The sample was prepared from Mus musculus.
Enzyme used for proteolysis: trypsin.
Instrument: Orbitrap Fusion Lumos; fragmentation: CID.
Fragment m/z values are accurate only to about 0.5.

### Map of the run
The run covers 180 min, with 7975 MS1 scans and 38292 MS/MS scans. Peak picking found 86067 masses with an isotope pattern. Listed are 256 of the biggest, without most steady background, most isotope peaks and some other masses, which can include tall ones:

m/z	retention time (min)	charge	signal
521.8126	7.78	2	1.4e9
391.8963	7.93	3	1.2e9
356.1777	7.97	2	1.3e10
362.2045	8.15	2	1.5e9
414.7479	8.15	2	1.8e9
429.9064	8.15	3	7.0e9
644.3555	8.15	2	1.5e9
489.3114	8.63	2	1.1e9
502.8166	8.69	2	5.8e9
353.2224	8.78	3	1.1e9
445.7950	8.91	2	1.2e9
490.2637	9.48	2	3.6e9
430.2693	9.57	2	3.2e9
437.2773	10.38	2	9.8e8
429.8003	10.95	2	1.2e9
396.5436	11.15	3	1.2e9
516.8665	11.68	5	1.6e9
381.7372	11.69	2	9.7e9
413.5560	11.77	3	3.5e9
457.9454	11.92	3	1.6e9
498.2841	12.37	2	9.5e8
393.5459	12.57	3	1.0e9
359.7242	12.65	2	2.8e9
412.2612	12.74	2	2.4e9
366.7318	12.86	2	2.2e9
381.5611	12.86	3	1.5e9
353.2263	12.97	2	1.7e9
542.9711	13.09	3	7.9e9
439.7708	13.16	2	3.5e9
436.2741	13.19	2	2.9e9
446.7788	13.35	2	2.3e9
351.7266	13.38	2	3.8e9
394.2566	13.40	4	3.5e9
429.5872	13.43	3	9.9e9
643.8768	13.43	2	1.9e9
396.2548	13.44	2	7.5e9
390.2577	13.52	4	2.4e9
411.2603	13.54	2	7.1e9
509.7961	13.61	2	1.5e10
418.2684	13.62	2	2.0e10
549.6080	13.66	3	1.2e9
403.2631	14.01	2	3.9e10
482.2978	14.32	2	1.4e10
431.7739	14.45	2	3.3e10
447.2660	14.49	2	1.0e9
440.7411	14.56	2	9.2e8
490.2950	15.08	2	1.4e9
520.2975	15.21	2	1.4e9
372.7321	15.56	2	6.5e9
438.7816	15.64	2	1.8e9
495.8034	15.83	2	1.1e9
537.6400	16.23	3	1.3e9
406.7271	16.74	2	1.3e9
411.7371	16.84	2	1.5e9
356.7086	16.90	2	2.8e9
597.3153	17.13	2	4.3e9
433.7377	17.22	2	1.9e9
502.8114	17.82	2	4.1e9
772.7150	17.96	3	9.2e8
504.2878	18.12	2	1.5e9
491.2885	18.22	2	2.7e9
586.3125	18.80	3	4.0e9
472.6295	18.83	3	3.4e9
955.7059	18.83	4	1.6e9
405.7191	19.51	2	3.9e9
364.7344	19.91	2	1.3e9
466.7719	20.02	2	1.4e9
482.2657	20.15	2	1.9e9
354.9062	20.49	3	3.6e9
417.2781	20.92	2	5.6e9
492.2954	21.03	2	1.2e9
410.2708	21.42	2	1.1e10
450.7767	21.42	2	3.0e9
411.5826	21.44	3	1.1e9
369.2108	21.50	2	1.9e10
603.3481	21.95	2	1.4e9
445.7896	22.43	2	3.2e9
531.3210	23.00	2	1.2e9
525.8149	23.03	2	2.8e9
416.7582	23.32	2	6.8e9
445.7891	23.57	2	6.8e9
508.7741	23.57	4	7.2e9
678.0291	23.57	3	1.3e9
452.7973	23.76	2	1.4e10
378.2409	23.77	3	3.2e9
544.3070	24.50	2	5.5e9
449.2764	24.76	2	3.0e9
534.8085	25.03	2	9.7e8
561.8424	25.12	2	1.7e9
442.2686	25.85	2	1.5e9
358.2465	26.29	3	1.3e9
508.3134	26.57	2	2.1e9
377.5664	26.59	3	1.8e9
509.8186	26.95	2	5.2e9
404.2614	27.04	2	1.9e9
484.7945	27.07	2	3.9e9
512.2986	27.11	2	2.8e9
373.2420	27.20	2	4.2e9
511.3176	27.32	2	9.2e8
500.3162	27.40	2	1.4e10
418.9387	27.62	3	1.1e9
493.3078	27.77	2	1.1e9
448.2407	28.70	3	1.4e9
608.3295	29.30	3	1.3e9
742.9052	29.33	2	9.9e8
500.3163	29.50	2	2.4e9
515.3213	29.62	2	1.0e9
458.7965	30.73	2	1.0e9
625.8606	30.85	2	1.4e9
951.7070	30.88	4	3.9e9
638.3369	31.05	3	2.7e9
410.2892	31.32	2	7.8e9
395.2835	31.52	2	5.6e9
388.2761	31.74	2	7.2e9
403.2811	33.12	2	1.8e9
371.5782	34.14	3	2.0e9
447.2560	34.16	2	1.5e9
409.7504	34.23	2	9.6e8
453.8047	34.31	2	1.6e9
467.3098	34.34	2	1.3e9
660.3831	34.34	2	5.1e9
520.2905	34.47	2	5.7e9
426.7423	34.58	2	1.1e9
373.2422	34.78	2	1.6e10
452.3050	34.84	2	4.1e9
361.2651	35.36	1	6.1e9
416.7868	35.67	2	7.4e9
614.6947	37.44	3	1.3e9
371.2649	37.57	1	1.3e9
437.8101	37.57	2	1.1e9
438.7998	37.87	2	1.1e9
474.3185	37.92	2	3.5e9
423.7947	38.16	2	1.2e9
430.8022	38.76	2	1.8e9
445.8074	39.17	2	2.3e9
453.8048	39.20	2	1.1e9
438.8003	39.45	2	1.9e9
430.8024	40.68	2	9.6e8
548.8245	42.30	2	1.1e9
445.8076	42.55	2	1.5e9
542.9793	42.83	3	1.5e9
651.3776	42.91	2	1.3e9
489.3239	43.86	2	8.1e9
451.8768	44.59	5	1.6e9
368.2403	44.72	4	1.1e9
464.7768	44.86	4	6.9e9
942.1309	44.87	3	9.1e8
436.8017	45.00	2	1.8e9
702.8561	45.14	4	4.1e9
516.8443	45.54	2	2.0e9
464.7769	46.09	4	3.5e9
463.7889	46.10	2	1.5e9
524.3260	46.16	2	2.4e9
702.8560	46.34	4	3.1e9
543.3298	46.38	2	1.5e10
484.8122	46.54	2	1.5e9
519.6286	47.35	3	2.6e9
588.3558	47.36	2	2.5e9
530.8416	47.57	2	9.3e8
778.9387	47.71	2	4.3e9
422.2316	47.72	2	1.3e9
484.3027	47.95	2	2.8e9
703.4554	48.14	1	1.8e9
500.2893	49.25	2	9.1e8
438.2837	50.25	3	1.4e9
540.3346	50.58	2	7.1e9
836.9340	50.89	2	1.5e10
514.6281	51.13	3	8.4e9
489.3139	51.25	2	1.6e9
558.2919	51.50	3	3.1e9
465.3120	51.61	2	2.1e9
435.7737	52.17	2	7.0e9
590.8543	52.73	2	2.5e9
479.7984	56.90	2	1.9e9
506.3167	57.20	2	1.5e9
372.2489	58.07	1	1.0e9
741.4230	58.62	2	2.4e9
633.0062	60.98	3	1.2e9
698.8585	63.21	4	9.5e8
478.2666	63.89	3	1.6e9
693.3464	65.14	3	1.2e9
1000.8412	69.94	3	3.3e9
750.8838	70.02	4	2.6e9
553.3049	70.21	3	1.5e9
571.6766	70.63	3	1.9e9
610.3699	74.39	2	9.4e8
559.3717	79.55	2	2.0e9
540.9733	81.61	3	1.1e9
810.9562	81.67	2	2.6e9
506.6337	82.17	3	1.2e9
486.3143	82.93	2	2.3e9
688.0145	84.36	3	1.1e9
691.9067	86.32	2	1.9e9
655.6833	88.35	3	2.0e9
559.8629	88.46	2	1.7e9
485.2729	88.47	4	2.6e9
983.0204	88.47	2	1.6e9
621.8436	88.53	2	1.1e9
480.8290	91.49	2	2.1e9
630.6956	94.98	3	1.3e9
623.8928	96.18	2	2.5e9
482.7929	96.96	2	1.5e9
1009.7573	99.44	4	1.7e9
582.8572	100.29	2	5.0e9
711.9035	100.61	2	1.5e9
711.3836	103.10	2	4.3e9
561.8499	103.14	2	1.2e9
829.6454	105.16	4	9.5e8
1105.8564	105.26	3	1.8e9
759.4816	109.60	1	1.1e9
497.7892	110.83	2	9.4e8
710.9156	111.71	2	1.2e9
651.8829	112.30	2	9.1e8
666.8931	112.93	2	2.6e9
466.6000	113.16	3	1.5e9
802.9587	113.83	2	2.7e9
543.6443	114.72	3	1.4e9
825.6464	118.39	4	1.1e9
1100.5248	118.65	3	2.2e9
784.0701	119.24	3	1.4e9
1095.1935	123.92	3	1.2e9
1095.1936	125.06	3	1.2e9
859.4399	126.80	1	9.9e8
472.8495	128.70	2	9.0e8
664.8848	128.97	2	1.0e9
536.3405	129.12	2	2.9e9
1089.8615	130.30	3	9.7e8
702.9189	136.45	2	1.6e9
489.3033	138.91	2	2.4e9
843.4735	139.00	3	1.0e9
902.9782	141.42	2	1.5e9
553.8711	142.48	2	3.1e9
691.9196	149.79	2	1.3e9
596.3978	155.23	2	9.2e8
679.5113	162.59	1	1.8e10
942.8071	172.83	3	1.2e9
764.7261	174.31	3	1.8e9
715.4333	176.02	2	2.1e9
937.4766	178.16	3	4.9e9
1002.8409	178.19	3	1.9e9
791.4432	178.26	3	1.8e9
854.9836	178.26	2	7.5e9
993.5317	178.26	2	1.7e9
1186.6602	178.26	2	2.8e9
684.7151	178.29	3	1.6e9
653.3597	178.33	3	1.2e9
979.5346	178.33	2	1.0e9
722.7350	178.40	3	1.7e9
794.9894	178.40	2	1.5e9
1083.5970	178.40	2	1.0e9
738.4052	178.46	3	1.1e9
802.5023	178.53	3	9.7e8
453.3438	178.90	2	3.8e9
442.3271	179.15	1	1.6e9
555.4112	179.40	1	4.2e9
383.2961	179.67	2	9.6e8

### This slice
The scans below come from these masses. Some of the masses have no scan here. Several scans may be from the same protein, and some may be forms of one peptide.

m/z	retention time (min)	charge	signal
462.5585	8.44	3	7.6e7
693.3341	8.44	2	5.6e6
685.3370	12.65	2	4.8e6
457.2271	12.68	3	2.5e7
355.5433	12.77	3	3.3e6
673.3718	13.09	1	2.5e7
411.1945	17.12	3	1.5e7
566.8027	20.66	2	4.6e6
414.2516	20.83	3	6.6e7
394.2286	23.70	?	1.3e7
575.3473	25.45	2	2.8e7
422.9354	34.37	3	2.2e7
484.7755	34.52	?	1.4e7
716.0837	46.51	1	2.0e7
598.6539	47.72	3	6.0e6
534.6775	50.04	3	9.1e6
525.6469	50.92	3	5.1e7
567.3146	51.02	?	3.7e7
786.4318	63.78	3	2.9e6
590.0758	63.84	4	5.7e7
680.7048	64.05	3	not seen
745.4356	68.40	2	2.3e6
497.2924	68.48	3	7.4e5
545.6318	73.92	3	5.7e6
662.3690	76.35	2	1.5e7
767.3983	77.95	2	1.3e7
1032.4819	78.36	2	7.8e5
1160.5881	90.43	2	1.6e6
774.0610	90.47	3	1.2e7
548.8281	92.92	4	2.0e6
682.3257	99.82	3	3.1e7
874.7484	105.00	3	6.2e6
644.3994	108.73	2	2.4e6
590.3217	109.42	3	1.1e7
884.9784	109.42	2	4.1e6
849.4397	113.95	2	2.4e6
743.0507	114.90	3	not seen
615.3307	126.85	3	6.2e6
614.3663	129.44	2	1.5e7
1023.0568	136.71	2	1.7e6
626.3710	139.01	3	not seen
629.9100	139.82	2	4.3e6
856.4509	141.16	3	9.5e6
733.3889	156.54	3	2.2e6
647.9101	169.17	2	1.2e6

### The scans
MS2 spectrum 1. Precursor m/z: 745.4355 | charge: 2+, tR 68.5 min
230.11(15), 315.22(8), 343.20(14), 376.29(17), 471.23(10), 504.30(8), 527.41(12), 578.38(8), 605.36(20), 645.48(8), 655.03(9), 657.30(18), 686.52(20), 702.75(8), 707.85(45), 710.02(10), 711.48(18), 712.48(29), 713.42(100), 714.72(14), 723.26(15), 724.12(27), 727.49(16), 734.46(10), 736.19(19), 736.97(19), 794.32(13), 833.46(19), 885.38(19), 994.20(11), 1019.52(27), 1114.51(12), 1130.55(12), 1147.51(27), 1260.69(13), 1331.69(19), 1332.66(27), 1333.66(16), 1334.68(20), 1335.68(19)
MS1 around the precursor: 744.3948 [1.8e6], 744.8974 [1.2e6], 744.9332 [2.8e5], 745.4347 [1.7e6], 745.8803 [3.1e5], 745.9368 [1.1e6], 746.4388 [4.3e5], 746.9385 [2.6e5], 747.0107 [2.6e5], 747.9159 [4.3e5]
Suggested sequence: [TMT6plex]-IQGEVETQK[TMT6plex]
Posterior probability: 99%
From: Nuclear envelope integral membrane protein 1 (Nemp1, Q6ZQE4)
Peak assignments: a1 315.22 | b1 343.20 | y1 376.29 | b2 471.23 | y2 504.30 | y3 605.36 | b4 657.30 | y4 734.46 | y5 833.46 | b6 885.38 | y7 1019.52 | b8 1114.51 | y8-NH3 1130.55 | y8 1147.51

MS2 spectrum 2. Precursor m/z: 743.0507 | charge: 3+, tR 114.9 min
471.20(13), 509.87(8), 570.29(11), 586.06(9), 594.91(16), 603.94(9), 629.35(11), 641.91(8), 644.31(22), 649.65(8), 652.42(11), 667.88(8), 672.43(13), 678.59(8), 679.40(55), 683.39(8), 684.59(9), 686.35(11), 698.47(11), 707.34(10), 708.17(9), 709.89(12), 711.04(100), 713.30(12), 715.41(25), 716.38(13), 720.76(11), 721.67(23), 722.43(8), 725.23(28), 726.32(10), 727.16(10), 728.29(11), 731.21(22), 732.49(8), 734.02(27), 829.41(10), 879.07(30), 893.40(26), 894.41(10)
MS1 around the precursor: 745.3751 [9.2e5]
Suggested sequence: [TMT6plex]-VNSVGSSASSTQPLLVHEDA
Posterior probability: 90%
From: Mast/stem cell growth factor receptor Kit (Kit, P05532)
Peak assignments: y4 471.20 | b9 2+ 509.87 | y5 570.29 | b11 2+ 603.94 | b4 629.35 | b12 2+ 667.88 | y6 683.39 | y13 2+ 684.59 | b5 686.35 | y14 2+ 728.29 | b15 2+ 829.41 | b16 2+ 879.07 | y8 893.40 | y8 M+1 894.41

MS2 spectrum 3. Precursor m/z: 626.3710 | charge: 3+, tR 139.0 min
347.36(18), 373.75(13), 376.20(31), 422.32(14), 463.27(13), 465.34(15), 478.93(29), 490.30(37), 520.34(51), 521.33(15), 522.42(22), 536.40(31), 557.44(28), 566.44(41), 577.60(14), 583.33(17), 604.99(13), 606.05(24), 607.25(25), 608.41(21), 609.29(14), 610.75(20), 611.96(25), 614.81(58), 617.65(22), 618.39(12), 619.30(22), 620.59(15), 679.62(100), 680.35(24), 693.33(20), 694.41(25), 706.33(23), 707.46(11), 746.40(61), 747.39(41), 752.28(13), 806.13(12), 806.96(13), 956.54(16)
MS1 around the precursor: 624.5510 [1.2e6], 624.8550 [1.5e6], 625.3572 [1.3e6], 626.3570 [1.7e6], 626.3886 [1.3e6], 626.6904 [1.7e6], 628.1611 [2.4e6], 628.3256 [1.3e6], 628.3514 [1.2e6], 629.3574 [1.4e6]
Suggested sequence: unidentified

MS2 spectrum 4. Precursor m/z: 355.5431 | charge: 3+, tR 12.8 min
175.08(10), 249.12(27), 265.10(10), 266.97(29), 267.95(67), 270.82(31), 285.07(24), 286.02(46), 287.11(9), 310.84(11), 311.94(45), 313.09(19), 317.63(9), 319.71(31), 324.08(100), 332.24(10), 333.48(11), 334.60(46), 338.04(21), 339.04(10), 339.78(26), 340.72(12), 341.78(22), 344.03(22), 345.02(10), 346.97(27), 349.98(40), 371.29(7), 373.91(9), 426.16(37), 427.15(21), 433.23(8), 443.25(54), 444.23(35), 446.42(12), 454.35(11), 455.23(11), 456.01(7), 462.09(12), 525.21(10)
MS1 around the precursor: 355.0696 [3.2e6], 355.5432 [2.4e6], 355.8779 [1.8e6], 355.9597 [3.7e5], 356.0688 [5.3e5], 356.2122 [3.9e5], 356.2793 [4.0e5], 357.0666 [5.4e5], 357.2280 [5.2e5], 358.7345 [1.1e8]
Suggested sequence: [TMT6plex]-NVPVNHR
Posterior probability: 99%
From: Gamma-tubulin complex component 5 (Tubgcp5, Q8BKN5)
Peak assignments: y1 175.08 | y2 or y5 2+ 311.94 | b1 344.03 | y3 426.16 | b2 443.25 | y4 525.21

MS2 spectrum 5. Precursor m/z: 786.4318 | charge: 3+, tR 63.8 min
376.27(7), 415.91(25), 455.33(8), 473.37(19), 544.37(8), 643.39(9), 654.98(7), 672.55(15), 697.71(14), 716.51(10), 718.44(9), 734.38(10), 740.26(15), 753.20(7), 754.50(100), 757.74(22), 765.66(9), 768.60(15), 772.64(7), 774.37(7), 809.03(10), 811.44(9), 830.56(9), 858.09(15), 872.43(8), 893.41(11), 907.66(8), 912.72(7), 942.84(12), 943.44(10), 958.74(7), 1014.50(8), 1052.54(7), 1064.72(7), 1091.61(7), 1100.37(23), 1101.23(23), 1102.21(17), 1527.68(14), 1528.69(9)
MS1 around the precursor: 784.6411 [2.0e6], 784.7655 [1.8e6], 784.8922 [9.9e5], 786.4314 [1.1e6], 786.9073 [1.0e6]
Suggested sequence: [TMT6plex]-DQAVGAGGEFGGHDK[TMT6plex]PK[TMT6plex]
Posterior probability: 99%
From: Vesicular inhibitory amino acid transporter (Slc32a1, O35633)
Peak assignments: y1 376.27 | y3 2+ 415.91 | y2 473.37 | b3 544.37 | b4 643.39 | y8 2+ 672.55 | b6-NH3 754.50 | y10 2+ 765.66 | b7-NH3 811.44 | y3 830.56 | y13 2+ 858.09 | y14 2+ 907.66 | b15 2+ or y15 2+ 942.84 | b9 1014.50 | y5-H2O 1064.72 | b14 1527.68 | b14 M+1 1528.69

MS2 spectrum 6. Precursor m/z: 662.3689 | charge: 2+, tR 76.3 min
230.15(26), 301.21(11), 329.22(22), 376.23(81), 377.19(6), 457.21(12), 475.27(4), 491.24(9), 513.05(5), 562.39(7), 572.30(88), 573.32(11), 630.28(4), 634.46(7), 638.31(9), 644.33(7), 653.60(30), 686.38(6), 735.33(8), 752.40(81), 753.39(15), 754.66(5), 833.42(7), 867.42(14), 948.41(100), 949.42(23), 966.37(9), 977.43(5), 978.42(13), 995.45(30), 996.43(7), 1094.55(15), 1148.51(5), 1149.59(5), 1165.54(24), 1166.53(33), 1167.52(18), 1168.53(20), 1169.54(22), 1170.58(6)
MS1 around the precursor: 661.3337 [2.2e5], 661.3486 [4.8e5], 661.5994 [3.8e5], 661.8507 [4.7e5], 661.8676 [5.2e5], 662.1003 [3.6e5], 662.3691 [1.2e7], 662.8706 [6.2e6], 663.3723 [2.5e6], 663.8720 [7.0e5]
Suggested sequence: [TMT6plex]-VQDNFDK[TMT6plex]
Posterior probability: 99%
From: Switch-associated protein 70 (Swap70, Q6A028)
Peak assignments: a1 301.21 | b1 329.22 | y1 376.23 | y1 M+1 377.19 | b2 457.21 | y2 491.24 | b3 572.30 | b3 M+1 573.32 | y3 638.31 | prec-H2O 2+ 653.60 | b4 686.38 | y4-NH3 735.33 | y4 752.40 | y4 M+1 753.39 | b5 833.42 | y5 867.42 | b6 948.41 | b6 M+1 949.42 | y6-H2O 977.43 | y6-NH3 978.42 | y6 995.45 | y6 M+1 996.43

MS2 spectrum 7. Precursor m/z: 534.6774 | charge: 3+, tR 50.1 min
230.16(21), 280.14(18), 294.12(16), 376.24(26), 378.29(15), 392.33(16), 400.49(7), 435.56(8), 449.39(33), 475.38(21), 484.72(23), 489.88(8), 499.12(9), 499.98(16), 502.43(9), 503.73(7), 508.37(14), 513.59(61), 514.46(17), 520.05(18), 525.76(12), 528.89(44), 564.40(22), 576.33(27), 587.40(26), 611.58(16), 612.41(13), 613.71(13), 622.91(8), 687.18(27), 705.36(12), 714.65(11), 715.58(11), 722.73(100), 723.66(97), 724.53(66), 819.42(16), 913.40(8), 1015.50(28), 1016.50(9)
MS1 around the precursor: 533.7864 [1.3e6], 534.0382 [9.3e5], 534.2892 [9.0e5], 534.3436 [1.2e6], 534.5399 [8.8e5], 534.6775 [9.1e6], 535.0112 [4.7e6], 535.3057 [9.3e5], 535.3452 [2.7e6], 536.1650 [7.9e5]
Suggested sequence: [TMT6plex]-K[TMT6plex]PVNETVK[TMT6plex]
Posterior probability: 99%
From: Replication factor C subunit 1 (Rfc1, P35601)
Peak assignments: b1 2+ 294.12 | y1 376.24 | b3 2+ 392.33 | b4 2+ 449.39 | y2 475.38 | y7 2+ 508.37 | b5 2+ 513.59 | prec-H2O 3+ 528.89 | b6 2+ 564.40 | y3 576.33 | b1 587.40 | b7 2+ 613.71 | y4 705.36 | y5 819.42 | y7 1015.50 | y7 M+1 1016.50

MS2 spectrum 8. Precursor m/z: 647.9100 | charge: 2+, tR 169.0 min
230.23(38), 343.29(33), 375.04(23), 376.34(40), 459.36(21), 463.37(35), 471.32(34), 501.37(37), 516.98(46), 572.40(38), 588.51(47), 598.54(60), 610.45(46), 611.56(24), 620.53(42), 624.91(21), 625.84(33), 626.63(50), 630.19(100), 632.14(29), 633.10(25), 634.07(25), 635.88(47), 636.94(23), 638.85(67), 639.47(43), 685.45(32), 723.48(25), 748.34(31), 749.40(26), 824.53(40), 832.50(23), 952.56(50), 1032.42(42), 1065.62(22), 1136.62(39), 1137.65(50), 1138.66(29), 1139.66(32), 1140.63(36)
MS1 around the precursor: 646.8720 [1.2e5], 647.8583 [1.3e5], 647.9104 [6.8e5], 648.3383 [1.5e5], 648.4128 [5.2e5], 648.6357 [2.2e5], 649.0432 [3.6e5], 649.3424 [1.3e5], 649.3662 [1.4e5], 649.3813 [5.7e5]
Suggested sequence: [TMT6plex]-LQTLFSK[TMT6plex]
Posterior probability: 98%
From: GPI ethanolamine phosphate transferase 3, catalytic subunit (Pigo, Q9JJI6)
Peak assignments: b1 343.29 | y1 376.34 | y2 463.37 | b2 471.32 | b3 572.40 | y3 610.45 | y3 M+1 611.56 | prec-H2O 2+ 638.85 | b4 685.45 | y4 723.48 | y5 824.53 | b5 832.50 | y6 952.56

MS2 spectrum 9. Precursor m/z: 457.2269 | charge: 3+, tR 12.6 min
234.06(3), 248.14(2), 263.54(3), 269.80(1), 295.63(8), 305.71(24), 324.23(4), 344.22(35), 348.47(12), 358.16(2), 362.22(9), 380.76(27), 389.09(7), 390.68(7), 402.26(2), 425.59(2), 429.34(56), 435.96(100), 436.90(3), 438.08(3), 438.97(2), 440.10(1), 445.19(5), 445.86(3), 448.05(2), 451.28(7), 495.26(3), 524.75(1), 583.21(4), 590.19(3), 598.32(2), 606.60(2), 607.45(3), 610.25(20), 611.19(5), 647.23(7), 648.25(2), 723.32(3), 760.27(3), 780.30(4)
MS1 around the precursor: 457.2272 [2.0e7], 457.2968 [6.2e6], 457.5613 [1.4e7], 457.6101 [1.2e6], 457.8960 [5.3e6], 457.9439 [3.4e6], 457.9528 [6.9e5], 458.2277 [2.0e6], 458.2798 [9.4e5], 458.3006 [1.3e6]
Suggested sequence: [TMT6plex]-QHDLGHMM[Oxidation]R
Posterior probability: 95%
From: Fibronectin (Fn1, P11276)
Peak assignments: b2 2+ 248.14 | y4 2+ 295.63 | b3 2+ 305.71 | y5 2+ 324.23 | b1 358.16 | b4 2+ 362.22 | y6 2+ 380.76 | b5 2+ 390.68 | y7-H2O 2+ 429.34 | b2 495.26 | y4 590.19 | b3 610.25 | b3 M+1 611.19 | y5 647.23 | y5 M+1 648.25 | b4 723.32 | y6 760.27 | b5 780.30

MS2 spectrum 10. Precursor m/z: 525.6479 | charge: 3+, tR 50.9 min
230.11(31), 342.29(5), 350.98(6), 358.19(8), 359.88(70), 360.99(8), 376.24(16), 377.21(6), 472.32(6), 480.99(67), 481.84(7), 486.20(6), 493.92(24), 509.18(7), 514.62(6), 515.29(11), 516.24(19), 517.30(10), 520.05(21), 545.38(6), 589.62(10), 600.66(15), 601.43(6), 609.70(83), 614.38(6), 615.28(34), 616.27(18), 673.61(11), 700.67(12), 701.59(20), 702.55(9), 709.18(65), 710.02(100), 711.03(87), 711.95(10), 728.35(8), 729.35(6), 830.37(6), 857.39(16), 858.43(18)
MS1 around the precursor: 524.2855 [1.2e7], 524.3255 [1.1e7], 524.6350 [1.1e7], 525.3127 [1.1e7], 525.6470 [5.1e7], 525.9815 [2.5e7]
Suggested sequence: [TMT6plex]-QQELESVRK[TMT6plex]
Posterior probability: 98%
From: Switch-associated protein 70 (Swap70, Q6A028)
Peak assignments: y4 2+ 359.88 | y1 376.24 | y6 2+ 480.99 | b2 486.20 | y2-NH3 515.29 | y7 2+ 545.38 | y8 2+ 609.70 | y3-NH3 614.38 | b3 615.28 | b3 M+1 616.27 | b4 728.35 | y5-NH3 830.37 | b5 857.39

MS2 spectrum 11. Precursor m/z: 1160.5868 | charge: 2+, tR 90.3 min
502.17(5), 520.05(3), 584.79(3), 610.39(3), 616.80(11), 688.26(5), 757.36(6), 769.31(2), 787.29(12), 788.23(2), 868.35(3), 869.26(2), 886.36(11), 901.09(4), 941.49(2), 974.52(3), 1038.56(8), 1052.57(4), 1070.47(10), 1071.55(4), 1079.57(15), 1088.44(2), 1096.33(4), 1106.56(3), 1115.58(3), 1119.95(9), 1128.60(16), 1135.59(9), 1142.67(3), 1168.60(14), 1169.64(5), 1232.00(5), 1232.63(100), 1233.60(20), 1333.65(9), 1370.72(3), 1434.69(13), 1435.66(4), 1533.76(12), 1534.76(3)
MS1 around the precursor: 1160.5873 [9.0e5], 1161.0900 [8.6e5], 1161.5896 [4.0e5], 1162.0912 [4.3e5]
Suggested sequence: [Acetyl]-SSDTSPAVVTTPPPPSM[Oxidation]PHK[TMT6plex]
Posterior probability: 99%
From: Gamma-adducin (Add3, Q9QYB5)
Peak assignments: b5-H2O 502.17 | b5 520.05 | y3 610.39 | b7 688.26 | y4 757.36 | b8-H2O 769.31 | b8 787.29 | b8 M+1 788.23 | b9-H2O 868.35 | b9-H2O M+1 869.26 | b9 886.36 | y15 2+ 901.09 | y6 941.49 | y7 1038.56 | y18 2+ 1052.57 | b11-H2O 1070.47 | b11-H2O M+1 1071.55 | b11 1088.44 | y8 1135.59 | y9 1232.63 | y9 M+1 1233.60 | y10 1333.65 | y11 1434.69 | y11 M+1 1435.66 | y12 1533.76 | y12 M+1 1534.76

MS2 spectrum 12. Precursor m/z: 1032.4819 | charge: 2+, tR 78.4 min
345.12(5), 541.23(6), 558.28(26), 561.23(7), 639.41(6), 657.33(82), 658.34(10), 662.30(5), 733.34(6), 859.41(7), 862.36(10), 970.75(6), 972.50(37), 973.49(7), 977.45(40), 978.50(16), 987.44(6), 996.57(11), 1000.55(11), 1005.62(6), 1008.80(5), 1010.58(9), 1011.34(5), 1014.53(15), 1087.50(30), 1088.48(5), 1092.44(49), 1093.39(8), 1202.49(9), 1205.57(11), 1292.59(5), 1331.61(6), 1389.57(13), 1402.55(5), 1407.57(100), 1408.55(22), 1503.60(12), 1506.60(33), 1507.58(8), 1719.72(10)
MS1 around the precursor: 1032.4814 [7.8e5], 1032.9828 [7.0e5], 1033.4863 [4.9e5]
Suggested sequence: [TMT6plex]-DSETAEDDISDVPGTQR
Posterior probability: 99%
From: Striated muscle-specific serine/threonine-protein kinase (Speg, Q62407)
Peak assignments: b1 345.12 | y5-NH3 541.23 | y5 558.28 | b3 561.23 | y6-H2O 639.41 | y6 657.33 | y6 M+1 658.34 | b4 662.30 | b5 733.34 | y8 859.41 | b6 862.36 | y9 972.50 | y9 M+1 973.49 | b7 977.45 | b7 M+1 978.50 | y10 1087.50 | y10 M+1 1088.48 | b8 1092.44 | b8 M+1 1093.39 | y11 1202.49 | b9 1205.57 | b10 1292.59 | y12 1331.61 | b11-H2O 1389.57 | y13 1402.55 | b11 1407.57 | b11 M+1 1408.55 | y14 1503.60 | b12 1506.60 | b12 M+1 1507.58 | y16 1719.72

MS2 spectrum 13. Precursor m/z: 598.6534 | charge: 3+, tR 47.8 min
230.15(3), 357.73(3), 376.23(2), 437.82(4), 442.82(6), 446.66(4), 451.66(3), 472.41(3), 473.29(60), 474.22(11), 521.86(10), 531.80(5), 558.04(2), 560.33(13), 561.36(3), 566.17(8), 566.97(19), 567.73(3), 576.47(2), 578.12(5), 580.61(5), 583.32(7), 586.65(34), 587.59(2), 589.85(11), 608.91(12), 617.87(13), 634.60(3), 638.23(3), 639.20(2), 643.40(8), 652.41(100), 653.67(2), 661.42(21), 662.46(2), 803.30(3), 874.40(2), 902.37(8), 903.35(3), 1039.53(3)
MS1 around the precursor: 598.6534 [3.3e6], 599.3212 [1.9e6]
Suggested sequence: [TMT6plex]-QADTGTVC[Carbamidomethyl]ATSPK[TMT6plex]
Posterior probability: 99%
From: Obscurin (Obscn, A2AAJ9)
Peak assignments: y1 376.23 | b7-H2O 2+ 442.82 | y6 2+ 446.66 | b7 2+ 451.66 | y2 473.29 | y2 M+1 474.22 | b8 2+ 531.80 | y3 560.33 | y3 M+1 561.36 | b10-H2O 2+ 608.91 | b10 2+ 617.87 | y4-H2O 643.40 | b11-H2O 2+ 652.41 | y4 661.42 | y4 M+1 662.46 | b6 803.30 | b7 902.37 | b7 M+1 903.35

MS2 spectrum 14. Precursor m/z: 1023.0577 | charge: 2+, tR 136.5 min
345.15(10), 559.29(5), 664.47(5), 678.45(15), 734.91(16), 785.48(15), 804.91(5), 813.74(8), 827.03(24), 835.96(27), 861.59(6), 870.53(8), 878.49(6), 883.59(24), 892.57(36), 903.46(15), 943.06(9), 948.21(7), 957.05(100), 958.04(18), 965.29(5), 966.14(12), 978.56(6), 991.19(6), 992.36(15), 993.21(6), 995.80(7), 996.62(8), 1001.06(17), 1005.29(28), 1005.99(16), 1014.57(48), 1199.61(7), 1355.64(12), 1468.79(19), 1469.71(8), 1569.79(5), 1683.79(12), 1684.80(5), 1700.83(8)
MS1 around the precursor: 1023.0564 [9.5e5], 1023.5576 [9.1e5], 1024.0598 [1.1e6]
Suggested sequence: [TMT6plex]-DTLTSRPAQGVITTLEN
Posterior probability: 99%
From: Fibronectin (Fn1, P11276)
Peak assignments: b1 345.15 | b3 559.29 | b11 2+ 678.45 | b12 2+ or y14-H2O 2+ 734.91 | b13 2+ 785.48 | b14-H2O 2+ 827.03 | b14 2+ 835.96 | b15-H2O 2+ 883.59 | b15 2+ 892.57 | b6 903.46 | b16 2+ 957.05 | b9 1199.61 | b11 1355.64 | b12 1468.79 | b13 1569.79 | y16-NH3 1683.79 | y16-NH3 M+1 1684.80 | y16 1700.83

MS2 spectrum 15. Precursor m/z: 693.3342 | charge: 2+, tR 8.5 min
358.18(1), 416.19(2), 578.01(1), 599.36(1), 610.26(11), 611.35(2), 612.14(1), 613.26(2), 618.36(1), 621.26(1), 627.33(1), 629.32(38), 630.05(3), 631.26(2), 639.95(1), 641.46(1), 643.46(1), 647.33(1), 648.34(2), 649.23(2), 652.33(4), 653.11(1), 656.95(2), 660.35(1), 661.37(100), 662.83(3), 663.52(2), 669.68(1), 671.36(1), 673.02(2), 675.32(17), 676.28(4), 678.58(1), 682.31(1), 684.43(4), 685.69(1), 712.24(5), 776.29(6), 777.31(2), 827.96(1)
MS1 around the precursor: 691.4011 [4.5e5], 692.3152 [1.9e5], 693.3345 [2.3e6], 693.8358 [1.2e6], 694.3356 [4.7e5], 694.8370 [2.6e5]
Suggested sequence: [TMT6plex]-QHDLGHM[Oxidation]M[Oxidation]R
Posterior probability: 90%
From: Fibronectin (Fn1, P11276)
Peak assignments: b3 610.26 | b3 M+1 611.35 | prec-H2O 2+ 684.43 | y6 776.29 | y6 M+1 777.31

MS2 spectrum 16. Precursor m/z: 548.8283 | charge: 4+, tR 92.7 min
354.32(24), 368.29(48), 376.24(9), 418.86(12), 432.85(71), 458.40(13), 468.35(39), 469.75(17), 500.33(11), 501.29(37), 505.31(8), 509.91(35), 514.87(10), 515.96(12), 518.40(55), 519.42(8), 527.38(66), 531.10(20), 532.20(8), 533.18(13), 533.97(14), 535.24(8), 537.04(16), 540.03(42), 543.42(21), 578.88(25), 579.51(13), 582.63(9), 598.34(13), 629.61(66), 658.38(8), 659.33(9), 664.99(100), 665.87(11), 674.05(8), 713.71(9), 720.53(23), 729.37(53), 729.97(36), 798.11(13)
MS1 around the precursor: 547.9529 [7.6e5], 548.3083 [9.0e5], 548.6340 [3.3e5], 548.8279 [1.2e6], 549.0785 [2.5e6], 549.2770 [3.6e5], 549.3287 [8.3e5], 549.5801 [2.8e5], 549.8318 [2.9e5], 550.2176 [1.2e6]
Suggested sequence: [TMT6plex]-VTAPHEATAGIIGVNRK[TMT6plex]
Posterior probability: 99%
From: Clathrin heavy chain 1 (Cltc, Q68FD5)
Peak assignments: b5 2+ 368.29 | y1 376.24 | b6 2+ 432.85 | y6 2+ 458.40 | b7 2+ 468.35 | b3 501.29 | y7 2+ 514.87 | y8 2+ 543.42 | y9 2+ 578.88 | b4 598.34 | y10 2+ 629.61 | y11 2+ 664.99 | y12 2+ 729.37 | y13 2+ 798.11

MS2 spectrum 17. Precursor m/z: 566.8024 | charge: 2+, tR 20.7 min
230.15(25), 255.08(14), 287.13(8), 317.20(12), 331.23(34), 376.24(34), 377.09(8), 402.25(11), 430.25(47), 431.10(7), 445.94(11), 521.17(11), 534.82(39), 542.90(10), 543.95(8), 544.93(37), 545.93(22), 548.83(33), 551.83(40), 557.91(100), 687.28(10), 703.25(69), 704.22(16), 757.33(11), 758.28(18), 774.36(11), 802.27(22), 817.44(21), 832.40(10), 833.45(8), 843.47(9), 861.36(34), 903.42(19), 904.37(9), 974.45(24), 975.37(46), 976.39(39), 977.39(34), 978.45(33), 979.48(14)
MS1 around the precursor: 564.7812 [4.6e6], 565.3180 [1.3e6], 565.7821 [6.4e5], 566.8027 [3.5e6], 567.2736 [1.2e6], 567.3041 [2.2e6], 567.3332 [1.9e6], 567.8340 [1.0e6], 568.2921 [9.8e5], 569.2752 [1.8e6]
Suggested sequence: [TMT6plex]-TVPC[Carbamidomethyl]SSPR
Posterior probability: 99%
From: Integrator complex assembly factor BRAT1 (Brat1, Q8C3R1)
Peak assignments: y2-NH3 255.08 | b1 331.23 | a2 402.25 | b2 430.25 | b2 M+1 431.10 | prec-H2O 2+ 557.91 | b4 687.28 | y6 703.25 | y6 M+1 704.22 | b5 774.36 | y7 802.27 | b6 861.36

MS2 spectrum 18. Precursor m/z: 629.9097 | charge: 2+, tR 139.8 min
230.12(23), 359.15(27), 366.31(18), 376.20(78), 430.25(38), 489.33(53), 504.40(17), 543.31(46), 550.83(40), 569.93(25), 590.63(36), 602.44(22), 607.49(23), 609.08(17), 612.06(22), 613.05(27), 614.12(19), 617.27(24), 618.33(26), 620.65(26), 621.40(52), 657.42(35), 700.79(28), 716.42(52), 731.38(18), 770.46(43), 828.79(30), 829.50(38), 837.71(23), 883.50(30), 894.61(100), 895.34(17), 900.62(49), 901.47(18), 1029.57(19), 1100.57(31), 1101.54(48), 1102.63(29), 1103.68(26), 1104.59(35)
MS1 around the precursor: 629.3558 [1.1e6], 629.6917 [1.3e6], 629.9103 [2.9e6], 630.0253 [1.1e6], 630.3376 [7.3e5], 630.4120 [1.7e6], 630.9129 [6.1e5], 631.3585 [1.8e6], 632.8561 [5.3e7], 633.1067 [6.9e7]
Suggested sequence: [TMT6plex]-EALNILK[TMT6plex]
Posterior probability: 50%
Close rivals: [TMT6plex]-EALNIIK[TMT6plex] - 50%
Mass alone cannot separate the I and L versions.
From: Ryanodine receptor 2 (Ryr2, E9Q401) (or a close relative)
Peak assignments for the first candidate: b1 359.15 | y1 376.20 | b2 430.25 | y2 489.33 | b3 543.31 | y3 602.44 | b4 657.42 | y4 716.42 | b5 770.46 | y5 829.50 | b6 883.50 | y6 900.62 | y6 M+1 901.47

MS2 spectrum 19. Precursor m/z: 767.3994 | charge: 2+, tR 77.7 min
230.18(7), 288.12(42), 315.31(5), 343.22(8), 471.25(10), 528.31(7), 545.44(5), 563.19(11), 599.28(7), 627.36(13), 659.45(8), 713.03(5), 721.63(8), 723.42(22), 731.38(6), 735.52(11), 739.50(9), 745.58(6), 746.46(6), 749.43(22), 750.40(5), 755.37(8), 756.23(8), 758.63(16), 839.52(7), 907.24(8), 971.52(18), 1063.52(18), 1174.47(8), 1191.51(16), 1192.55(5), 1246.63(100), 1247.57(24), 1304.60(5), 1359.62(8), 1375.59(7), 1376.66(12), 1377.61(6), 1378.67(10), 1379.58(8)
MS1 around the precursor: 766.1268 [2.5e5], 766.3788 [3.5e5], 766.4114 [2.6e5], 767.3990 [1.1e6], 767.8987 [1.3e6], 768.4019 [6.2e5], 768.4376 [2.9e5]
Suggested sequence: [TMT6plex]-LQGVQSEC[Carbamidomethyl]DLR
Posterior probability: 99%
From: EMILIN-3 (Emilin3, P59900)
Peak assignments: y2 288.12 | a1 315.31 | b1 343.22 | b2 471.25 | b3 528.31 | y4 563.19 | a4 599.28 | b4 627.36 | b5 755.37 | prec-H2O 2+ 758.63 | y7 907.24 | b7 971.52 | y9 1063.52 | y10-NH3 1174.47 | y10 1191.51 | y10 M+1 1192.55 | b9 1246.63 | b9 M+1 1247.57 | b10 1359.62

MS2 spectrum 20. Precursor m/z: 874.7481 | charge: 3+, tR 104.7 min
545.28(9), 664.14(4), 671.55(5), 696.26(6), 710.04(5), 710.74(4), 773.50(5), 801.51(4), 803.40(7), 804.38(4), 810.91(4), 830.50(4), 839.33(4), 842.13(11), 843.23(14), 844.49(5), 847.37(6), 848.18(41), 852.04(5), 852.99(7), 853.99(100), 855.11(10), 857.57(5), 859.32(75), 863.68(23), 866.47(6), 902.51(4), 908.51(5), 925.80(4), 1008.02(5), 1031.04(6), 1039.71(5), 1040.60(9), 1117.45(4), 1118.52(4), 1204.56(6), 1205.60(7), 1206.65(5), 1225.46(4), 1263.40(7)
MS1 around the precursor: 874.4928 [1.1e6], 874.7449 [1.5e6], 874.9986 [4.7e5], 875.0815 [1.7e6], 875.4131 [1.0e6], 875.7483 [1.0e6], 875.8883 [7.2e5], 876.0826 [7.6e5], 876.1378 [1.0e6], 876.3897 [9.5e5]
Suggested sequence: [TMT6plex]-NSC[Carbamidomethyl]IVC[Carbamidomethyl]NM[Oxidation]GHSNTEIDVASLR
Posterior probability: 85%
From: Putative adenosylhomocysteinase 3 (Ahcyl2, Q68FL4)
Peak assignments: y5 545.28 | y12 2+ 671.55 | b10 2+ 710.04 | b5 803.40 | b5 M+1 804.38 | y15 2+ 830.50 | y8 902.51 | b16 2+ 1039.71 | y10 1117.45 | y11 1204.56

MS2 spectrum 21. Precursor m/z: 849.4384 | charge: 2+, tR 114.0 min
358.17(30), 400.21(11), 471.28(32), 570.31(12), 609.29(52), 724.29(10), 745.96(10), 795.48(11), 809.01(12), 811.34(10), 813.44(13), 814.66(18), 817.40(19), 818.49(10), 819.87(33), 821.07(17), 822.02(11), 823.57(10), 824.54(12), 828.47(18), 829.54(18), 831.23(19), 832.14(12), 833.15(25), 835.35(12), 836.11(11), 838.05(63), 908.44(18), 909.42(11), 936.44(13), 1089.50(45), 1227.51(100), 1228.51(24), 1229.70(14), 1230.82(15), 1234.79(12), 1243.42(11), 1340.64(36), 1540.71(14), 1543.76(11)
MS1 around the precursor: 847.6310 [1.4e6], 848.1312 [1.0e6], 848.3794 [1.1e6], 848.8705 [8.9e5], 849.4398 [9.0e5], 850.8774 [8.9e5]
Suggested sequence: [TMT6plex]-QLPYNEDSYLAR
Posterior probability: 90%
From: Fatty acid desaturase 6 (Fads6, Q80UG1)
Peak assignments: b1 358.17 | b2 471.28 | y5 609.29 | y6 724.29 | a5 817.40 | b5-NH3 828.47 | y7-H2O 835.35 | b7 1089.50 | y10 1227.51 | y10 M+1 1228.51 | y11 1340.64

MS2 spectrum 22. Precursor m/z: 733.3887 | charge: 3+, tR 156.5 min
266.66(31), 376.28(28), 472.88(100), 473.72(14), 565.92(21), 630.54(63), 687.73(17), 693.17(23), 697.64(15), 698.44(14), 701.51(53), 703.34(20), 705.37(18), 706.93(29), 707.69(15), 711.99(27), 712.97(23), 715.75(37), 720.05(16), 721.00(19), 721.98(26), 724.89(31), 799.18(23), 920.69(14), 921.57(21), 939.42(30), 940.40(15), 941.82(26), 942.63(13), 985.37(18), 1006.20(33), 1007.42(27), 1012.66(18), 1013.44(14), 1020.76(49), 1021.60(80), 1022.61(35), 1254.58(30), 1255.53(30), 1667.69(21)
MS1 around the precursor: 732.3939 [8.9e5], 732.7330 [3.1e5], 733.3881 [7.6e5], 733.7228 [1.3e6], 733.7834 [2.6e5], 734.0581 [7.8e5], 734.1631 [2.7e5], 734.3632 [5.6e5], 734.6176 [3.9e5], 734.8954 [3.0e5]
Suggested sequence: [TMT6plex]-STQFMDEADILADRK[TMT6plex]
Posterior probability: 99%
From: ATP-binding cassette sub-family A member 9 (Abca9, Q8K449) (or a close relative)
Peak assignments: y2 2+ 266.66 | y1 376.28 | y6 2+ 472.88 | y8 2+ 565.92 | y9 2+ 630.54 | y10 2+ 687.73 | b4 693.17 | y4-NH3 701.51 | b6-H2O 921.57 | b6 939.42 | b6 M+1 940.40 | y14 2+ 941.82 | b9 1254.58

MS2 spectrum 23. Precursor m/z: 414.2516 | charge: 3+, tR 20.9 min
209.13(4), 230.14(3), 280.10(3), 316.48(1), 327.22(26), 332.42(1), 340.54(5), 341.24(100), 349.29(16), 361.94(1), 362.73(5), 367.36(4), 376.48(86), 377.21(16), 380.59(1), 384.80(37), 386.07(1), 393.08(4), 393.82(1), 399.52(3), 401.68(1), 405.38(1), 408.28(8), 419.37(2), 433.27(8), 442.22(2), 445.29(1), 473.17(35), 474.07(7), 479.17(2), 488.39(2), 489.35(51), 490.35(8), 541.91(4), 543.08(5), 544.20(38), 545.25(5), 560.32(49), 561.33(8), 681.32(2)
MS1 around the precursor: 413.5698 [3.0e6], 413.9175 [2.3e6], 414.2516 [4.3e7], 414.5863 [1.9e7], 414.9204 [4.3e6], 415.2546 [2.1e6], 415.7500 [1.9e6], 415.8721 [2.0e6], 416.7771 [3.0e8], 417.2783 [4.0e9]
Suggested sequence: [TMT6plex]-NEAHAIK[TMT6plex]
Posterior probability: 99%
From: E3 SUMO-protein ligase RanBP2 (Ranbp2, Q9ERU9)
Peak assignments: b4 2+ 341.24 | y4 2+ 349.29 | b5 2+ 376.48 | y5 2+ 384.80 | b6 2+ 433.27 | b2 473.17 | b2 M+1 474.07 | y2 489.35 | y2 M+1 490.35 | b3 544.20 | b3 M+1 545.25 | y3 560.32 | y3 M+1 561.33 | b4 681.32

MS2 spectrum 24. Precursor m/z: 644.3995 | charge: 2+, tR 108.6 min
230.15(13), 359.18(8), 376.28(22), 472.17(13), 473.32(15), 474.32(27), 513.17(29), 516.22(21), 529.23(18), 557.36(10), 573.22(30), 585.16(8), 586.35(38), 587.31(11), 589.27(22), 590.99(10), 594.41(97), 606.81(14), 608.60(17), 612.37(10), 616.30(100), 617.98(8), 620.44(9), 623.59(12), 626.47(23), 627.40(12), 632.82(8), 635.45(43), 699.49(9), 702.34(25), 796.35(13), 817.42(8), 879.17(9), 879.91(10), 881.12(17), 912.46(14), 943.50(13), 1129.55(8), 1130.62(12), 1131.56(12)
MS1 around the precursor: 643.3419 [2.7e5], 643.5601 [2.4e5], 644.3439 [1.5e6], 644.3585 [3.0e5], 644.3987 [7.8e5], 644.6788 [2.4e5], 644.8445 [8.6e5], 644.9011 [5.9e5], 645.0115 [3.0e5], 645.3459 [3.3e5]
Suggested sequence: [TMT6plex]-ETEIPLK[TMT6plex]
Posterior probability: 85%
From: Cytochrome P450 3A13 (Cyp3a13, Q64464)
Peak assignments: b1 359.18 | y1 376.28 | y3 586.35 | y3 M+1 587.31 | b3 589.27 | prec-H2O 2+ 635.45 | y4 699.49 | b4 702.34 | b6 912.46

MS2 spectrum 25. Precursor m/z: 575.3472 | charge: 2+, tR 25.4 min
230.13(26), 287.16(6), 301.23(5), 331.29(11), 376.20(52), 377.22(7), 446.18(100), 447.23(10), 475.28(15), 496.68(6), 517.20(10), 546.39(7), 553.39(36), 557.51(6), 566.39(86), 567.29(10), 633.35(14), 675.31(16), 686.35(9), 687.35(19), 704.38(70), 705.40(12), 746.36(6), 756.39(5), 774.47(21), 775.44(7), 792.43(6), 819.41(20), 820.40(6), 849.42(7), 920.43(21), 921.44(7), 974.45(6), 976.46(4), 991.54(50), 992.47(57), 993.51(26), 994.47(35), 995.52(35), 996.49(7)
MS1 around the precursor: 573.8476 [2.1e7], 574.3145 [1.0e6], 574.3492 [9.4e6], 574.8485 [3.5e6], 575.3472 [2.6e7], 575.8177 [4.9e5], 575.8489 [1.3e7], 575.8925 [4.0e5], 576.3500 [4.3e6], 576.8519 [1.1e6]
Suggested sequence: [TMT6plex]-ASEGTVK[TMT6plex]
Posterior probability: 85%
From: Replication factor C subunit 1 (Rfc1, P35601)
Peak assignments: b1 301.23 | y1 376.20 | y1 M+1 377.22 | y2 475.28 | b3 517.20 | prec-H2O 2+ 566.39 | y4 633.35 | b5 675.31 | a6 746.36 | b6-H2O 756.39 | b6 774.47 | b6 M+1 775.44 | y6 849.42

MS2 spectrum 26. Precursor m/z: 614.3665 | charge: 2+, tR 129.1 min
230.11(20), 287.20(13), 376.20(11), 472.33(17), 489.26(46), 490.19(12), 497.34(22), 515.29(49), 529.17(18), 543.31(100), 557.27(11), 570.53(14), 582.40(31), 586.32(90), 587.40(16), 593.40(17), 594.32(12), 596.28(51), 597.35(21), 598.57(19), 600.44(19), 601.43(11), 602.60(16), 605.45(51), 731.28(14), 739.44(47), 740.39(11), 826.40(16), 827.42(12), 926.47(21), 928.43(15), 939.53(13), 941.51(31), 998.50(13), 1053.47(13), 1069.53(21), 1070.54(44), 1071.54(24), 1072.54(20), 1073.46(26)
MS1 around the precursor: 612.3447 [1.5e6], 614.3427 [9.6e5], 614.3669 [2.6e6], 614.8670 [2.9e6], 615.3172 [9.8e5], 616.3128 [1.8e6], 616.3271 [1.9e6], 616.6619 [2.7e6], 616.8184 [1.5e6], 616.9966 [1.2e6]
Suggested sequence: [TMT6plex]-GPLLESLGGR
Posterior probability: 99%
From: Striated muscle-specific serine/threonine-protein kinase (Speg, Q62407)
Peak assignments: b1 287.20 | y5 489.26 | y5 M+1 490.19 | b3 497.34 | a4 582.40 | b4-NH3 593.40 | prec-H2O 2+ 605.45 | y7 731.28 | b5 739.44 | b5 M+1 740.39 | b6 826.40 | b7 939.53 | y9 941.51 | b9 1053.47

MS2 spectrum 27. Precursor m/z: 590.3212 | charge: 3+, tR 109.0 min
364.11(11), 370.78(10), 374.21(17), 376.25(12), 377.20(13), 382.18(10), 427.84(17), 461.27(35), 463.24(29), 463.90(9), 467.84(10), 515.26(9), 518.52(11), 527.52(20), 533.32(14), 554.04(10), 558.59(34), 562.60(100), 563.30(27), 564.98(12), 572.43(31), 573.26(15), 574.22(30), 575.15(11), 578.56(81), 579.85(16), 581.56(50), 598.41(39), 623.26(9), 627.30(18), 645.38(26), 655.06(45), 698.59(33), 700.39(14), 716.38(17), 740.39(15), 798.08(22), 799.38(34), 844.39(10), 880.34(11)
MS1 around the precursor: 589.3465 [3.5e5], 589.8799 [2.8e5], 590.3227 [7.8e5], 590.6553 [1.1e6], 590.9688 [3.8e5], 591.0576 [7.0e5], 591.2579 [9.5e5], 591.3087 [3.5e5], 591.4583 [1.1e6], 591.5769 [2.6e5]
Suggested sequence: [TMT6plex]-DNPALNAQAALSQAR
Posterior probability: 99%
From: Protein ZNRD2 (Znrd2, P56873)
Peak assignments: y3 374.21 | y4 461.27 | b7 2+ 463.24 | y10 2+ 515.26 | b8 2+ 527.52 | b9 2+ 562.60 | y5 574.22 | y5 M+1 575.15 | b10 2+ 598.41 | b4 627.30 | y6 645.38 | b11 2+ 655.06 | b12 2+ 698.59 | y7 716.38 | b5 740.39 | b14 2+ 798.08 | y8 844.39

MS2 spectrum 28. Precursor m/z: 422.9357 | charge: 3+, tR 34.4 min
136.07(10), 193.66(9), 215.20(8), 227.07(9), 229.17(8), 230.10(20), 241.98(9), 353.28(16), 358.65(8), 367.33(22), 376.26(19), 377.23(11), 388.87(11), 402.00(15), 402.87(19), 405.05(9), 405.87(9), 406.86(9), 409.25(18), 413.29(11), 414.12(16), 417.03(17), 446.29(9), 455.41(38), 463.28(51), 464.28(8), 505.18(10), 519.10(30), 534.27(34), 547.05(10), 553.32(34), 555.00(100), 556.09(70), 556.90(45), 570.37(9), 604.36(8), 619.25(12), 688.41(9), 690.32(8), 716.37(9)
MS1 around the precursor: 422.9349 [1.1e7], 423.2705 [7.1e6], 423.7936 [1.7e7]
Suggested sequence: [TMT6plex]-RAIYASK[TMT6plex]
Posterior probability: 99%
From: Xanthine dehydrogenase/oxidase (Xdh, Q00519)
Peak assignments: imm. Y 136.07 | b1 2+ 193.66 | b2 2+ 229.17 | b4 2+ 367.33 | y1 376.26 | b5 2+ 402.87 | y5 2+ 405.87 | prec-H2O 3+ 417.03 | b6 2+ or y2-NH3 446.29 | y2 463.28 | y2 M+1 464.28 | y3 534.27 | b3-NH3 553.32 | b3 570.37

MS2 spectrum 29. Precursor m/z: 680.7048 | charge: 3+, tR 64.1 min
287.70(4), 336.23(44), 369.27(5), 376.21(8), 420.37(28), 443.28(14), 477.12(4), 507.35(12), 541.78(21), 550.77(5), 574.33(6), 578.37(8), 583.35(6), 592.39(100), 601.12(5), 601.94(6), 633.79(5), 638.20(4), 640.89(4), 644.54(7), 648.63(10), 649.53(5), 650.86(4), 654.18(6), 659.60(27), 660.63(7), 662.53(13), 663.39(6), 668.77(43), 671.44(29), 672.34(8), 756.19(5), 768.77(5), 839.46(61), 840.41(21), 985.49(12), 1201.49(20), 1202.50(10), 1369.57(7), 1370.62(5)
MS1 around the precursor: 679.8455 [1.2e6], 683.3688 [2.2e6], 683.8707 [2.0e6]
Suggested sequence: [TMT6plex]-SPPSSAEQSTPAPPTK[TMT6plex]
Posterior probability: 90%
From: Ladinin-1 (Lad1, P57016)
Peak assignments: y3 2+ 287.70 | y4 2+ 336.23 | y1 376.21 | y6 2+ 420.37 | b7 2+ 443.28 | b8 2+ 507.35 | b9-H2O 2+ 541.78 | b9 2+ 550.77 | y3 574.33 | y9 2+ 578.37 | b10-H2O 2+ 592.39 | b10 2+ 601.12 | y10-H2O 2+ 633.79 | b11-H2O 2+ 640.89 | y4 671.44 | y4 M+1 672.34 | y6 839.46 | y6 M+1 840.41 | a8 985.49 | b10 1201.49 | b10 M+1 1202.50 | b12 1369.57 | b12 M+1 1370.62

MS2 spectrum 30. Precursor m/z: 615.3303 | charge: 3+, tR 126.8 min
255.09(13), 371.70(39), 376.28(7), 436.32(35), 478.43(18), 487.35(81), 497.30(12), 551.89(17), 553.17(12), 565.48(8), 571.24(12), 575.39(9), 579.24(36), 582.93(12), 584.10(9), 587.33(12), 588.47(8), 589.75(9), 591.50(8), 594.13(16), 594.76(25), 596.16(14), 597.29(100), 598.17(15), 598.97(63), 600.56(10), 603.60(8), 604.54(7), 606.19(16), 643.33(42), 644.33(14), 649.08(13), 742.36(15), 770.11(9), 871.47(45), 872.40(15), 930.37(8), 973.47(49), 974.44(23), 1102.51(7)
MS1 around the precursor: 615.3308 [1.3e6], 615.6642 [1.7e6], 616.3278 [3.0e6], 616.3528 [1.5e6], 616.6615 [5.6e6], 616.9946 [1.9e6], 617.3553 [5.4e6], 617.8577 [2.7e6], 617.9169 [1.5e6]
Suggested sequence: [TMT6plex]-TPSQVEPLNTEIMR
Posterior probability: 90%
From: ATP-binding cassette sub-family A member 9 (Abca9, Q8K449) (or a close relative)
Peak assignments: b5 2+ 371.70 | b6 2+ 436.32 | y8-H2O 2+ 478.43 | y8 2+ or a3 487.35 | b3-H2O 497.30 | y9 2+ 551.89 | b4 643.33 | b4 M+1 644.33 | b10 2+ 649.08 | b5 742.36 | b12 2+ 770.11 | b6 871.47 | b6 M+1 872.40 | y8 973.47 | y8 M+1 974.44 | y9 1102.51

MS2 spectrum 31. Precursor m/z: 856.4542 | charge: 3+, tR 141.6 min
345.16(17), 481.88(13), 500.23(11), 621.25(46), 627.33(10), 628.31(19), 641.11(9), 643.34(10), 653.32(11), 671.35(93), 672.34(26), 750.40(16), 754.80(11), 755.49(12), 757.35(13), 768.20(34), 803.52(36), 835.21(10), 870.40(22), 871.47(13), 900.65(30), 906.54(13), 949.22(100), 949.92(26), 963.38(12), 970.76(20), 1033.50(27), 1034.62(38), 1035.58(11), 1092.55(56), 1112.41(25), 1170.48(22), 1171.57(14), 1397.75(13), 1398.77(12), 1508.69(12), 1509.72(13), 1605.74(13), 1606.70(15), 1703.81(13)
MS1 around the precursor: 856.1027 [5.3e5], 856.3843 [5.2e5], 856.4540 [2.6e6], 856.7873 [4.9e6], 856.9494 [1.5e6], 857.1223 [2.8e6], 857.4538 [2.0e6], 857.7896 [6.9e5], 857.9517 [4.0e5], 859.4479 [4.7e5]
Suggested sequence: [TMT6plex]-DPTQPPPPPLQHYLEQPVER
Posterior probability: 99%
From: Obscurin (Obscn, A2AAJ9)
Peak assignments: b1 345.16 | b7 2+ 481.88 | y4 500.23 | y5 628.31 | a4 643.34 | b4-H2O 653.32 | b4 671.35 | b4 M+1 672.34 | b5-H2O 750.40 | y12 2+ 754.80 | y6 757.35 | b12 2+ 768.20 | y13 2+ 803.52 | y7 870.40 | y7 M+1 871.47 | y15 2+ 900.65 | y16 2+ 949.22 | b15 2+ 970.76 | y8 1033.50 | b16 2+ 1034.62 | y19 2+ 1112.41 | y9 1170.48 | y9 M+1 1171.57 | b11 1397.75 | b11 M+1 1398.77 | y12 1508.69 | y12 M+1 1509.72 | y13 1605.74 | y13 M+1 1606.70

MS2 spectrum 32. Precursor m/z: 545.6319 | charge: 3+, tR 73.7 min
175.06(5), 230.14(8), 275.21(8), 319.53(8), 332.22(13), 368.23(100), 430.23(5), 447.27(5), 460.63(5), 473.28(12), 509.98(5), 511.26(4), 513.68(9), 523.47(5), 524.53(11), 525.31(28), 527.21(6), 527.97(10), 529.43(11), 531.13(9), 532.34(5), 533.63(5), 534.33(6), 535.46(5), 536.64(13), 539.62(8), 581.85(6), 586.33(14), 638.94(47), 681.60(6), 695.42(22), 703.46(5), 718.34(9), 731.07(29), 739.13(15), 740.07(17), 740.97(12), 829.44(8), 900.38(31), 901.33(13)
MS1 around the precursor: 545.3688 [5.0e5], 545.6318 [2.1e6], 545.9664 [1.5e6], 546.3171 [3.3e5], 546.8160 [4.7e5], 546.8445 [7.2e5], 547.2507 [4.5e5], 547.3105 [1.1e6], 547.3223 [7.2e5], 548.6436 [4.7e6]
Suggested sequence: [TMT6plex]-YRADAGGELNLAR
Posterior probability: 99%
From: Acyl-coenzyme A thioesterase 2, mitochondrial (Acot2, Q9QYR9)
Peak assignments: y1 175.06 | b2 2+ 275.21 | b4 2+ 368.23 | b7 2+ 460.63 | y4 473.28 | b8 2+ 525.31 | b9 2+ 581.85 | y5 586.33 | b10 2+ 638.94 | b11 2+ 695.42 | b4-NH3 718.34 | b12 2+ 731.07 | y8 829.44 | y9 900.38 | y9 M+1 901.33

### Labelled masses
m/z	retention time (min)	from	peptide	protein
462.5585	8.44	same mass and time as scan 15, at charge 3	[TMT6plex]-QHDLGHM[Oxidation]M[Oxidation]R	Fn1
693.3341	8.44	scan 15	[TMT6plex]-QHDLGHM[Oxidation]M[Oxidation]R	Fn1
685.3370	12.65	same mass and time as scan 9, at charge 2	[TMT6plex]-QHDLGHMM[Oxidation]R	Fn1
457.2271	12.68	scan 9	[TMT6plex]-QHDLGHMM[Oxidation]R	Fn1
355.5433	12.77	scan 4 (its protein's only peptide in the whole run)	[TMT6plex]-NVPVNHR	Tubgcp5 (rests on one peptide)
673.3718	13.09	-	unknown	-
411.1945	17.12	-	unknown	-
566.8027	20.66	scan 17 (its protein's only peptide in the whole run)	[TMT6plex]-TVPC[Carbamidomethyl]SSPR	Brat1 (rests on one peptide)
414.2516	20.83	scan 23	[TMT6plex]-NEAHAIK[TMT6plex]	Ranbp2
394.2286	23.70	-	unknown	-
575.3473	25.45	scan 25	[TMT6plex]-ASEGTVK[TMT6plex]	Rfc1
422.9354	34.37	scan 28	[TMT6plex]-RAIYASK[TMT6plex]	Xdh
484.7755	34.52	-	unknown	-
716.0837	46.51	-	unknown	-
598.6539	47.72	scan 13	[TMT6plex]-QADTGTVC[Carbamidomethyl]ATSPK[TMT6plex]	Obscn
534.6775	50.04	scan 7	[TMT6plex]-K[TMT6plex]PVNETVK[TMT6plex]	Rfc1
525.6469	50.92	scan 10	[TMT6plex]-QQELESVRK[TMT6plex]	Swap70
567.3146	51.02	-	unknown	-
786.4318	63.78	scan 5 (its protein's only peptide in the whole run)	[TMT6plex]-DQAVGAGGEFGGHDK[TMT6plex]PK[TMT6plex]	Slc32a1 (rests on one peptide)
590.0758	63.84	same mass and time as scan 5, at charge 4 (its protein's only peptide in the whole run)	[TMT6plex]-DQAVGAGGEFGGHDK[TMT6plex]PK[TMT6plex]	Slc32a1 (rests on one peptide)
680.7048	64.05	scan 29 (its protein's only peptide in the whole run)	[TMT6plex]-SPPSSAEQSTPAPPTK[TMT6plex]	Lad1 (rests on one peptide)
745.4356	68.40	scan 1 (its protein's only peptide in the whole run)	[TMT6plex]-IQGEVETQK[TMT6plex]	Nemp1 (rests on one peptide)
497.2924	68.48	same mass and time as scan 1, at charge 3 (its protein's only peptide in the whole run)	[TMT6plex]-IQGEVETQK[TMT6plex]	Nemp1 (rests on one peptide)
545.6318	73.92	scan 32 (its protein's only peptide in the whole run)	[TMT6plex]-YRADAGGELNLAR	Acot2 (rests on one peptide)
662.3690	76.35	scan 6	[TMT6plex]-VQDNFDK[TMT6plex]	Swap70
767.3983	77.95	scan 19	[TMT6plex]-LQGVQSEC[Carbamidomethyl]DLR	Emilin3
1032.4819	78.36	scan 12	[TMT6plex]-DSETAEDDISDVPGTQR	Speg
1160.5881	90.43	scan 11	[Acetyl]-SSDTSPAVVTTPPPPSM[Oxidation]PHK[TMT6plex]	Add3
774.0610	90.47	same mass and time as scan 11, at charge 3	[Acetyl]-SSDTSPAVVTTPPPPSM[Oxidation]PHK[TMT6plex]	Add3
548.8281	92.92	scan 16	[TMT6plex]-VTAPHEATAGIIGVNRK[TMT6plex]	Cltc
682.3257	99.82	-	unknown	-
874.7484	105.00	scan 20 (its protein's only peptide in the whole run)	[TMT6plex]-NSC[Carbamidomethyl]IVC[Carbamidomethyl]NM[Oxidation]GHSNTEIDVASLR	Ahcyl2 (rests on one peptide)
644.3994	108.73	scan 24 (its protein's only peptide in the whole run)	[TMT6plex]-ETEIPLK[TMT6plex]	Cyp3a13 (rests on one peptide)
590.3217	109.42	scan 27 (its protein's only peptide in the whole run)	[TMT6plex]-DNPALNAQAALSQAR	Znrd2 (rests on one peptide)
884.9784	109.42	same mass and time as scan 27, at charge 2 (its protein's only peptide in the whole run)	[TMT6plex]-DNPALNAQAALSQAR	Znrd2 (rests on one peptide)
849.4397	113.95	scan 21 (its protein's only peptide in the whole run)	[TMT6plex]-QLPYNEDSYLAR	Fads6 (rests on one peptide)
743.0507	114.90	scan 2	[TMT6plex]-VNSVGSSASSTQPLLVHEDA	Kit
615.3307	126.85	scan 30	[TMT6plex]-TPSQVEPLNTEIMR	Abca9 (or a close relative)
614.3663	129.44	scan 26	[TMT6plex]-GPLLESLGGR	Speg
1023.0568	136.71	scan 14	[TMT6plex]-DTLTSRPAQGVITTLEN	Fn1
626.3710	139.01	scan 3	unknown	-
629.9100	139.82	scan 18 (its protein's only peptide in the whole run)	[TMT6plex]-EALNILK[TMT6plex] (I or L uncertain)	Ryr2 (or a close relative) (rests on one peptide)
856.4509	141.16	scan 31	[TMT6plex]-DPTQPPPPPLQHYLEQPVER	Obscn
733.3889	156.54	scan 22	[TMT6plex]-STQFMDEADILADRK[TMT6plex]	Abca9 (or a close relative)
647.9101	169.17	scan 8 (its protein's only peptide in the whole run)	[TMT6plex]-LQTLFSK[TMT6plex]	Pigo (rests on one peptide)

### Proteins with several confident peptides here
- Scans 6 and 10: 2 peptides of Switch-associated protein 70 (Swap70, Q6A028). These scans cover residues 81-87 and 352-360 of its 585 residues.
- Scans 7 and 25: 2 peptides of Replication factor C subunit 1 (Rfc1, P35601). These scans cover residues 15-22 and 28-34 of its 1131 residues.
- Scans 9, 14 and 15: 2 peptides of Fibronectin (Fn1, P11276). These scans cover residues 487-495 and 1887-1903 of its 2477 residues.
- Scans 12 and 26: 2 peptides of Striated muscle-specific serine/threonine-protein kinase (Speg, Q62407). These scans cover residues 132-148 and 2094-2103 of its 3262 residues.
- Scans 13 and 31: 2 peptides of Obscurin (Obscn, A2AAJ9). These scans cover residues 3053-3065 and 6765-6784 of its 8886 residues.
- Scans 22 and 30: 2 peptides of ATP-binding cassette sub-family A member 9 (Abca9, Q8K449). These scans cover residues 672-686 and 1523-1536 of its 1623 residues. Each could also come from a close relative.